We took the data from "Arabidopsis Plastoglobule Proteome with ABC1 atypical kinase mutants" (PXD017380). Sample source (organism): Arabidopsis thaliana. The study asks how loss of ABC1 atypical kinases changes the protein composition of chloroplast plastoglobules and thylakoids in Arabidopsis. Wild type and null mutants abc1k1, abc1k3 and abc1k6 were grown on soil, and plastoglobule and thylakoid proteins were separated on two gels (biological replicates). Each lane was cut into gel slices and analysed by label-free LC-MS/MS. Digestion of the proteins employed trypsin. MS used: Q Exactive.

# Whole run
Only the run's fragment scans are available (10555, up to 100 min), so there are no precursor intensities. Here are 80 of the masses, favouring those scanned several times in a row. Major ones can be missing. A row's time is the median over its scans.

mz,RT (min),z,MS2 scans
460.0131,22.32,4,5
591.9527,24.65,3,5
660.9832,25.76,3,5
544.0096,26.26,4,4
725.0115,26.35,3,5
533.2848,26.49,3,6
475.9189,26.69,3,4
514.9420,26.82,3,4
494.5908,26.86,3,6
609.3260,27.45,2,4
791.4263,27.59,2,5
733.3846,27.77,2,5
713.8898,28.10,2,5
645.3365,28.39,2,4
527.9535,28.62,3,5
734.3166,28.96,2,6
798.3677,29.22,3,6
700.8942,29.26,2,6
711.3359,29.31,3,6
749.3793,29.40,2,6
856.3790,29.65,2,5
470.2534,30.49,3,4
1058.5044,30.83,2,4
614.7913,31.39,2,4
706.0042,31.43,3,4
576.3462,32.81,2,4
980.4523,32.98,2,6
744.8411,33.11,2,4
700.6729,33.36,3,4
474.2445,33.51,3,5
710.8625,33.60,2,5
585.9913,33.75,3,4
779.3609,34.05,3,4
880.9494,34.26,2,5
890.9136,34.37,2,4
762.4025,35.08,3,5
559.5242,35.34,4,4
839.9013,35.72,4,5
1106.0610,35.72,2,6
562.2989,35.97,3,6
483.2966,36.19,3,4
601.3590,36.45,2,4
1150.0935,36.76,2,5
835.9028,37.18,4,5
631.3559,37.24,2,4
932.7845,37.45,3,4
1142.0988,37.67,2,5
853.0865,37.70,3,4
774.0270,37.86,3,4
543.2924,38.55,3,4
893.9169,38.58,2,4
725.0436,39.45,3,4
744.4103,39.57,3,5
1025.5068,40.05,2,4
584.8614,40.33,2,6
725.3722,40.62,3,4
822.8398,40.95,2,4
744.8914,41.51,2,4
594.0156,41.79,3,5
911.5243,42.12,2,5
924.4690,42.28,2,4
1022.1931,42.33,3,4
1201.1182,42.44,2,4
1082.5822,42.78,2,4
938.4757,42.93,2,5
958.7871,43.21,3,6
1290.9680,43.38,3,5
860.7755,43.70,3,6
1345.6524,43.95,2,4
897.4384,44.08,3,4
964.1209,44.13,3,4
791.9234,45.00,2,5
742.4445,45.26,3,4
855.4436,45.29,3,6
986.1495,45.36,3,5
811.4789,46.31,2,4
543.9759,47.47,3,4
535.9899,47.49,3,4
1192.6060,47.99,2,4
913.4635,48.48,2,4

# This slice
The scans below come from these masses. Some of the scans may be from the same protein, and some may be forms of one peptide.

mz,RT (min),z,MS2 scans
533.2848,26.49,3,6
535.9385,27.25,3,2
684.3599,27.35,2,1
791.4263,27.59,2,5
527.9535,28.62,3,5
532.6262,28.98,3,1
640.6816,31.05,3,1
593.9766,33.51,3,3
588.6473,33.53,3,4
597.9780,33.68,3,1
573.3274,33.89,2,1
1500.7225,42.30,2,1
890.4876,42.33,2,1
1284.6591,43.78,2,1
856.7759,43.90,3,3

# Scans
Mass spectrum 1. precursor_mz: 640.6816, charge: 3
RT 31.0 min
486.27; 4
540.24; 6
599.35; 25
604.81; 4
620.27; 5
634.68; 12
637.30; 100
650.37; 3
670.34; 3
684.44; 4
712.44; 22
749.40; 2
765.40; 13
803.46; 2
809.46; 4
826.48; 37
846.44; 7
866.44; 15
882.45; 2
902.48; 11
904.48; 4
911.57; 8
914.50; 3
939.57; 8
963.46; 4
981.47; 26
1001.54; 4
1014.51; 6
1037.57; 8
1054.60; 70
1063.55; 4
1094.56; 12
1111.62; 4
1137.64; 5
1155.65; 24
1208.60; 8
Peak annotations: 540.24 [y_4]; 637.30 [y_5]; 765.40 [y_6]; 866.44 [y_7]; 981.47 [y_8]; 1094.56 [y_9]; 1208.60 [y_10]; 604.81 [y_10(2+)]; 486.27 [b_4]; 599.35 [b_5]; 712.44 [b_6]; 826.48 [b_7]; 939.57 [b_8]; 1054.60 [b_9]; 1155.65 [b_10]; 620.27 [y_5-NH3]; 963.46 [y_8-H2O]; 809.46 [b_7-NH3]; 1037.57 [b_9-NH3]; 1137.64 [b_10-H2O]; 684.44 [a_6]; 911.57 [a_8]; 634.68 [precursor-H2O(3+)]
ID: RVETLLNLDTKPYSDR - 99%
Source protein: Glutamine synthetase, chloroplastic/mitochondrial (GLN2, Q43127)

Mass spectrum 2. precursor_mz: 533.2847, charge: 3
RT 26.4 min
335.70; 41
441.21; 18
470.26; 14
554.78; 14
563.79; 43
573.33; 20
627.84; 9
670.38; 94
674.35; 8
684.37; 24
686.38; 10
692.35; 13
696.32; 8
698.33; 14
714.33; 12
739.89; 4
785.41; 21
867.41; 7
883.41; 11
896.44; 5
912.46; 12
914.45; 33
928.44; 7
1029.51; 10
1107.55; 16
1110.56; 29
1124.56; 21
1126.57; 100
Peak annotations: 573.33 [y_5]; 670.38 [y_6]; 335.70 [y_6(2+)]; 785.41 [y_7]; 914.45 [y_8]; 1126.57 [y_10]; 563.79 [y_10(2+)]; 627.84 [y_11(2+)]; 692.35 [y_12(2+)]; 896.44 [y_8-H2O]; 554.78 [y_10-H2O(2+)]; 739.89 [y_13-H2O(2+)]; 470.26 [int EKP[Oxidation]V]
ID: TIEKP[Oxidation]VEDPSELPK - 70%
Source protein: Glutamine synthetase, chloroplastic/mitochondrial (GLN2, Q43127), if the peptide is right

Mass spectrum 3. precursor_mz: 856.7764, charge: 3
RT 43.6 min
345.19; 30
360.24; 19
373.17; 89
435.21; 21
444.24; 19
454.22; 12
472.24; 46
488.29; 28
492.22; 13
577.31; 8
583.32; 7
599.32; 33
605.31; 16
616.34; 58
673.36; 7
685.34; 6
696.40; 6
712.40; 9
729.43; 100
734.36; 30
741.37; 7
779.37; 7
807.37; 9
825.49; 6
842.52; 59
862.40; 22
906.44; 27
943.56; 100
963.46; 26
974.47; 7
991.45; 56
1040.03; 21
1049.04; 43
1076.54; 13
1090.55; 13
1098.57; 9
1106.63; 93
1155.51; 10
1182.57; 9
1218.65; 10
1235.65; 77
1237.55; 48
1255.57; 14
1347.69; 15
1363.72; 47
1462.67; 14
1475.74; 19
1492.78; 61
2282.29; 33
Peak annotations: 488.29 [y_4]; 616.34 [y_5]; 729.43 [y_6]; 842.52 [y_7]; 943.56 [y_8]; 1106.63 [y_9]; 1235.65 [y_10]; 1363.72 [y_11]; 1492.78 [y_12]; 1049.04 [y_17(2+)]; 1098.57 [y_18(2+)]; 373.17 [b_4]; 472.24 [b_5]; 906.44 [b_8]; 963.46 [b_9]; 1076.54 [b_10]; 1462.67 [b_13]; 599.32 [y_5-NH3]; 712.40 [y_6-NH3]; 825.49 [y_7-NH3]; 1218.65 [y_10-NH3]; 673.36 [y_11-H2O(2+)]; 1475.74 [y_12-NH3]; 1040.03 [y_17-H2O(2+)]; 454.22 [b_5-H2O]; 741.37 [b_7-H2O]; 435.21 [int PW[Trp->Kynurenin]F]; 492.22 [int PW[Trp->Kynurenin]FG]; 605.31 [int PW[Trp->Kynurenin]FGI]
ID: VSGEVPW[Trp->Kynurenin]FGIEQEYTLLQQNVK - 85%
Source protein: Glutamine synthetase, chloroplastic/mitochondrial (GLN2, Q43127)

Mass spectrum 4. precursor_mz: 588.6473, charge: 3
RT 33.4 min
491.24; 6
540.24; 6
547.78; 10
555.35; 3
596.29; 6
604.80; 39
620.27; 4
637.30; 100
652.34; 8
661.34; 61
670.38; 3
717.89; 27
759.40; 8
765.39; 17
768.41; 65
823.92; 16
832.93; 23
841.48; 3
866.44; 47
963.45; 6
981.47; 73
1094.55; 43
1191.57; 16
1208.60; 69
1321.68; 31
Relative to scan 1, this peptide measures about 156.10 Da lighter. Shared peaks include that scan's y_4, y_5, y_6, y_7, y_8, y_9, y_10 and y_10(2+). Moved by the same mass: that scan's b_7 to 670.38 (b_6 here).
Peak annotations: 540.24 [y_4]; 637.30 [y_5]; 765.39 [y_6]; 866.44 [y_7]; 981.47 [y_8]; 491.24 [y_8(2+)]; 1094.55 [y_9]; 547.78 [y_9(2+)]; 1208.60 [y_10]; 604.80 [y_10(2+)]; 1321.68 [y_11]; 661.34 [y_11(2+)]; 717.89 [y_12(2+)]; 768.41 [y_13(2+)]; 832.93 [y_14(2+)]; 670.38 [b_6]; 620.27 [y_5-NH3]; 963.45 [y_8-H2O]; 1191.57 [y_10-NH3]; 596.29 [y_10-NH3(2+)]; 652.34 [y_11-H2O(2+)]; 823.92 [y_14-H2O(2+)]
ID: VETLLNLDTKPYSDR - 99%
Source protein: Glutamine synthetase, chloroplastic/mitochondrial (GLN2, Q43127)

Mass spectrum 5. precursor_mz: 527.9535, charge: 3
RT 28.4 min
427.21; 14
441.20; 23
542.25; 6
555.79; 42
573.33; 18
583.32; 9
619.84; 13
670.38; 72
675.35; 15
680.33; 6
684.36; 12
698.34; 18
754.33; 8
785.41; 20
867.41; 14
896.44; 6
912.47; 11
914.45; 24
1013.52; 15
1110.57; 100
Peak annotations: 573.33 [y_5]; 670.38 [y_6]; 785.41 [y_7]; 914.45 [y_8]; 1013.52 [y_9]; 1110.57 [y_10]; 555.79 [y_10(2+)]; 619.84 [y_11(2+)]; 684.36 [y_12(2+)]; 912.47 [b_8]; 896.44 [y_8-H2O]; 675.35 [y_12-H2O(2+)]
ID: TIEKPVEDPSELPK - 99%
Source protein: Glutamine synthetase, chloroplastic/mitochondrial (GLN2, Q43127)

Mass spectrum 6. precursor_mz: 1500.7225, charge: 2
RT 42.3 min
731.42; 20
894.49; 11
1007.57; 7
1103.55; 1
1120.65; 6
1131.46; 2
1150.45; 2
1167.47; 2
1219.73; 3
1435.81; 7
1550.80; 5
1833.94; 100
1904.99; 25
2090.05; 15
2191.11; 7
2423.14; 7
Peak annotations: 731.42 [y_6]; 894.49 [y_7]; 1007.57 [y_8]; 1120.65 [y_9]; 1219.73 [y_10]; 1435.81 [y_12]; 1550.80 [y_13]; 1833.94 [y_16]; 1904.99 [y_17]; 2090.05 [y_19]; 2191.11 [y_20]; 1167.47 [b_11]; 1150.45 [b_11-NH3]
ID: WNYDGSSTGQAPGEDSEVILYPQAIFR - 90%
Source protein: Glutamine synthetase, chloroplastic/mitochondrial (GLN2, Q43127)

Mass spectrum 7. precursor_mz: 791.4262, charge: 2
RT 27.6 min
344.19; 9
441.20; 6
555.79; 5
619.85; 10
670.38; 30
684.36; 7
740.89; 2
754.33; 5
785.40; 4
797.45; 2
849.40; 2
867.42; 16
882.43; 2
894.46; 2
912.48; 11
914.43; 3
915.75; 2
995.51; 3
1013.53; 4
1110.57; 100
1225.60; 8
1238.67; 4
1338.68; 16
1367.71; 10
The same neutral mass as scan 5, at another charge. Recurring here: that scan's b_8, y_6, y_7, y_8, y_9, y_10, y_10(2+) and y_12(2+).
Peak annotations: 670.38 [y_6]; 785.40 [y_7]; 914.43 [y_8]; 1013.53 [y_9]; 1110.57 [y_10]; 555.79 [y_10(2+)]; 1238.67 [y_11]; 1367.71 [y_12]; 684.36 [y_12(2+)]; 740.89 [y_13(2+)]; 797.45 [b_7]; 912.48 [b_8]; 1225.60 [b_11]; 1338.68 [b_12]; 995.51 [y_9-H2O]; 894.46 [b_8-H2O]; 441.20 [int PVED]
ID: TIEKPVEDPSELPK - 99%
Source protein: Glutamine synthetase, chloroplastic/mitochondrial (GLN2, Q43127)

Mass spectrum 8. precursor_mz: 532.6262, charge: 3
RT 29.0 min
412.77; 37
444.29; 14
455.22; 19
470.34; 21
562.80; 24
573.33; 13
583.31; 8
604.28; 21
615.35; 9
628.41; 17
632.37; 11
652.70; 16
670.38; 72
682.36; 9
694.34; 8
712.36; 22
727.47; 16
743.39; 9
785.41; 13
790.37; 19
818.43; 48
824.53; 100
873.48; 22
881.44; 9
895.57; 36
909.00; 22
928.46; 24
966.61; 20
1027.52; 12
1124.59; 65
Peak annotations: 573.33 [y_5]; 670.38 [y_6]; 785.41 [y_7]; 928.46 [y_8]; 1124.59 [y_10]; 562.80 [y_10(2+)]; 682.36 [y_12-H2O(2+)]; 455.22 [int PVE[Methyl]D]
ID: TIEKPVE[Methyl]DPSELPK - 40%
Source protein: Glutamine synthetase, chloroplastic/mitochondrial (GLN2, Q43127), if the peptide is right

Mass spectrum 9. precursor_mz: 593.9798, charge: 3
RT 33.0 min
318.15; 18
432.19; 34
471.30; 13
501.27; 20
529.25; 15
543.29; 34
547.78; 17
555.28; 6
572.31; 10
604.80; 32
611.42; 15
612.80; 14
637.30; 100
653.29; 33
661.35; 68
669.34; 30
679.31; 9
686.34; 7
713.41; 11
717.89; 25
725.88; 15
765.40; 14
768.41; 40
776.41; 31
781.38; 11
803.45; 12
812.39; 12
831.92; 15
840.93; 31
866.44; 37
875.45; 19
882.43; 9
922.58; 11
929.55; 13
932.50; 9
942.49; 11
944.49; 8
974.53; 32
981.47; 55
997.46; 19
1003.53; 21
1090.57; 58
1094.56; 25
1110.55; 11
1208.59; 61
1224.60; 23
Peak annotations: nothing assigned
ID: unidentified

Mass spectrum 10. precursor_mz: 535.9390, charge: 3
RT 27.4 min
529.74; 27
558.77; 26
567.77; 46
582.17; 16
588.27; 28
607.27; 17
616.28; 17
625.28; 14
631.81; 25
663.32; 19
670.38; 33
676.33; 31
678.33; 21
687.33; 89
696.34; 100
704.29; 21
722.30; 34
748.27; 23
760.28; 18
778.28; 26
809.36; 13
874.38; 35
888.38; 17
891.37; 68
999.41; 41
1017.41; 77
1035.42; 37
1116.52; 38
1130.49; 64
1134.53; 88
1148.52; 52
Peak annotations: 670.38 [y_6]; 809.36 [y_7]; 1134.53 [y_10]; 567.77 [y_10(2+)]; 631.81 [y_11(2+)]; 696.34 [y_12(2+)]; 625.28 [b_11(2+)]; 1116.52 [y_10-H2O]; 558.77 [y_10-H2O(2+)]; 687.33 [y_12-H2O(2+)]; 616.28 [b_11-H2O(2+)]
ID: TIEKPVEDPSELPK with an aluminium ion in place of three protons (+23.958 Da) (unlocalised) - 40%
Source protein: Glutamine synthetase, chloroplastic/mitochondrial (GLN2, Q43127), if the peptide is right

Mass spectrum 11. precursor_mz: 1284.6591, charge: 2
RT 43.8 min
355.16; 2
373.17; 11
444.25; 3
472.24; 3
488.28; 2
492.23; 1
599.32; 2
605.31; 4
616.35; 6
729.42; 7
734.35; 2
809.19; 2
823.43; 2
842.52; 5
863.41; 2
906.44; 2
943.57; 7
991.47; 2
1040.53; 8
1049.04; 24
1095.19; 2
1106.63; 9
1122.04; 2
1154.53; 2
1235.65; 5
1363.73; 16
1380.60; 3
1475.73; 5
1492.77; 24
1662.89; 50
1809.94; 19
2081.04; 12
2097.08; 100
The same neutral mass as scan 3, in a different charge state and at about the same time. Shared peaks include scan 3's y_6, y_7, y_8, y_9, y_10, y_11, y_12 and y_17(2+).
Peak annotations: 488.28 [y_4]; 616.35 [y_5]; 729.42 [y_6]; 842.52 [y_7]; 943.57 [y_8]; 1106.63 [y_9]; 1235.65 [y_10]; 1363.73 [y_11]; 1492.77 [y_12]; 1662.89 [y_14]; 1809.94 [y_15]; 2097.08 [y_17]; 1049.04 [y_17(2+)]; 373.17 [b_4]; 472.24 [b_5]; 906.44 [b_8]; 2081.04 [b_18]; 599.32 [y_5-NH3]; 1475.73 [y_12-NH3]; 823.43 [y_14-NH3(2+)]; 1040.53 [y_17-NH3(2+)]; 355.16 [b_4-H2O]; 444.25 [a_5]; 492.23 [int PW[Trp->Kynurenin]FG]; 605.31 [int PW[Trp->Kynurenin]FGI]; 734.35 [int PW[Trp->Kynurenin]FGIE]
ID: VSGEVPW[Trp->Kynurenin]FGIEQEYTLLQQNVK - 90%
Source protein: Glutamine synthetase, chloroplastic/mitochondrial (GLN2, Q43127)

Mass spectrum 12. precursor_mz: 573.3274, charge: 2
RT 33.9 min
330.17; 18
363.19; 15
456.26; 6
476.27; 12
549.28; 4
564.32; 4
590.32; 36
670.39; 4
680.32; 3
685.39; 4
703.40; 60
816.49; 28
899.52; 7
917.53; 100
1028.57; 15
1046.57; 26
Against scan 4, the neutral mass is about 618.28 Da lighter. Recurring here: that scan's b_6. Shifted by that mass: that scan's y_8 to 363.19 (y_3 here), y_9 to 476.27 (y_4 here), y_10 to 590.32 (y_5 here), y_11 to 703.40 (y_6 here).
Peak annotations: 363.19 [y_3]; 476.27 [y_4]; 590.32 [y_5]; 703.40 [y_6]; 816.49 [y_7]; 917.53 [y_8]; 1046.57 [y_9]; 330.17 [b_3]; 670.39 [b_6]; 685.39 [y_6-H2O]; 899.52 [y_8-H2O]; 1028.57 [y_9-H2O]; 564.32 [precursor-H2O(2+)]
ID: VETLLNLDTK - 99%
Source protein: Glutamine synthetase, chloroplastic/mitochondrial (GLN2, Q43127)

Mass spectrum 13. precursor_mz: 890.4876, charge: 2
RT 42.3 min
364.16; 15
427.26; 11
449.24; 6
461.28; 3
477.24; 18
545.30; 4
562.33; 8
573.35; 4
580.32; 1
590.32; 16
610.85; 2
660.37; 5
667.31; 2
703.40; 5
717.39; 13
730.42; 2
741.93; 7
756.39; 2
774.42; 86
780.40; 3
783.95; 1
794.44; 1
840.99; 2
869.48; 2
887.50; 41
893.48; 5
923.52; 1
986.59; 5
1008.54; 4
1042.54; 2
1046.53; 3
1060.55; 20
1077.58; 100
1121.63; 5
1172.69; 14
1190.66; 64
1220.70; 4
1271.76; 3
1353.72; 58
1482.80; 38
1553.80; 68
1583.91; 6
Peak annotations: 660.37 [y_6]; 717.39 [y_7]; 774.42 [y_8]; 887.50 [y_9]; 1077.58 [y_10]; 1190.66 [y_11]; 1353.72 [y_12]; 1553.80 [y_14]; 590.32 [b_5]; 703.40 [b_6]; 893.48 [b_7]; 869.48 [y_9-H2O]; 1060.55 [y_10-NH3]; 477.24 [int IAEY]; 580.32 [int YIW[Trp->Kynurenin]I]
ID: IIAEYIW[Trp->Kynurenin]IGGSGIDLR - 90%
Source protein: Glutamine synthetase, chloroplastic/mitochondrial (GLN2, Q43127)

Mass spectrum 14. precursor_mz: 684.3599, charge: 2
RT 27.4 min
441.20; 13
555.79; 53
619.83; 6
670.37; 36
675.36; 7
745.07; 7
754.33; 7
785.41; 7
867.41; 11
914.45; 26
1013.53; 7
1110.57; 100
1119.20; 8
Against scan 7, the neutral mass is about 214.13 Da lighter. Shared peaks include that scan's y_6, y_7, y_8, y_9, y_10 and y_10(2+).
Peak annotations: 670.37 [y_6]; 785.41 [y_7]; 914.45 [y_8]; 1013.53 [y_9]; 1110.57 [y_10]; 555.79 [y_10(2+)]; 619.83 [y_11(2+)]; 675.36 [precursor-H2O(2+)]; 441.20 [int PVED]
ID: EKPVEDPSELPK - 99%
Source protein: Glutamine synthetase, chloroplastic/mitochondrial (GLN2, Q43127)

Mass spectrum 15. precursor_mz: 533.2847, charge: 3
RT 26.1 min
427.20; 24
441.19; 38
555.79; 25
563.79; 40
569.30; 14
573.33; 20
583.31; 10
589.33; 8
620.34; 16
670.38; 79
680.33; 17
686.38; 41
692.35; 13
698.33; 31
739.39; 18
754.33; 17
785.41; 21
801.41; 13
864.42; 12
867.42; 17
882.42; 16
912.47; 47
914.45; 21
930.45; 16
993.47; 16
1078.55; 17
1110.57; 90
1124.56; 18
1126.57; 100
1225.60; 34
Peak annotations: 573.33 [y_5]; 686.38 [y_6]; 801.41 [y_7]; 930.45 [y_8]; 1126.57 [y_10]; 563.79 [y_10(2+)]; 692.35 [y_12(2+)]; 912.47 [b_8]
ID: TIEKPVEDP[Oxidation]SELPK - 40%; else TIEKPVEDPSELP[Oxidation]K - 30%
Source protein: Glutamine synthetase, chloroplastic/mitochondrial (GLN2, Q43127), if the peptide is right

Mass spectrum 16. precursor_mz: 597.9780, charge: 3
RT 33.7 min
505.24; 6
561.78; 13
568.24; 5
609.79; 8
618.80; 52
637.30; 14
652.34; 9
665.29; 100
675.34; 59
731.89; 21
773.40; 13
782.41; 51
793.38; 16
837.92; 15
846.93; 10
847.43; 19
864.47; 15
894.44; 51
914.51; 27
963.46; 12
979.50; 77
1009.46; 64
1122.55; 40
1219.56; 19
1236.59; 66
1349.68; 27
Compared with scan 4, this peptide measures about 27.99 Da heavier. Moved by the same mass: scan 4's y_4 to 568.24, y_5 to 665.29, y_6 to 793.38, y_7 to 894.44, y_8 to 1009.46.
Peak annotations: 568.24 [y_4]; 665.29 [y_5]; 793.38 [y_6]; 894.44 [y_7]; 1009.46 [y_8]; 505.24 [y_8(2+)]; 1122.55 [y_9]; 561.78 [y_9(2+)]; 1236.59 [y_10]; 618.80 [y_10(2+)]; 1349.68 [y_11]; 675.34 [y_11(2+)]; 731.89 [y_12(2+)]; 782.41 [y_13(2+)]; 846.93 [y_14(2+)]; 1219.56 [y_10-NH3]; 609.79 [y_10-H2O(2+)]; 773.40 [y_13-H2O(2+)]; 837.92 [y_14-H2O(2+)]; 847.43 [y_14(2+) iso1]
ID: VETLLNLDTKPYS[Formyl]DR - 85%
Source protein: Glutamine synthetase, chloroplastic/mitochondrial (GLN2, Q43127)

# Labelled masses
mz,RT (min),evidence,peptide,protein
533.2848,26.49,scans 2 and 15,TIEKP[Oxidation]VEDPSELPK (uncertain),"GLN2, if the peptide is right"
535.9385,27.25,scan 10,TIEKPVEDPSELPK with an aluminium ion in place of three protons (+23.958 Da); the site is not settled (only a guess),"GLN2, if the peptide is right"
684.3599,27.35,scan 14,EKPVEDPSELPK,GLN2
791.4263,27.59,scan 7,TIEKPVEDPSELPK,GLN2
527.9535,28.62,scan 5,TIEKPVEDPSELPK,GLN2
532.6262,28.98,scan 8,TIEKPVE[Methyl]DPSELPK (only a guess),"GLN2, if the peptide is right"
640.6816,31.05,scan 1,RVETLLNLDTKPYSDR,GLN2
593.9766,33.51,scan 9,unassigned,-
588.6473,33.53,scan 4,VETLLNLDTKPYSDR,GLN2
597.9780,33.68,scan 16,VETLLNLDTKPYS[Formyl]DR,GLN2
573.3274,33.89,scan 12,VETLLNLDTK,GLN2
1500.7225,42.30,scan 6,WNYDGSSTGQAPGEDSEVILYPQAIFR,GLN2
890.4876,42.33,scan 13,IIAEYIW[Trp->Kynurenin]IGGSGIDLR,GLN2
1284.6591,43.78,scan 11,VSGEVPW[Trp->Kynurenin]FGIEQEYTLLQQNVK,GLN2
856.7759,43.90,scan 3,VSGEVPW[Trp->Kynurenin]FGIEQEYTLLQQNVK,GLN2

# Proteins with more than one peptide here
- Scans 1, 3, 4, 5, 6, 7, 11, 12, 13, 14 and 16: 8 peptides of Glutamine synthetase, chloroplastic/mitochondrial (GLN2, Q43127). These scans cover residues 61-92, 97-137 and 177-198 of its 430 residues. Scans 2, 8, 10 and 15 may belong here too.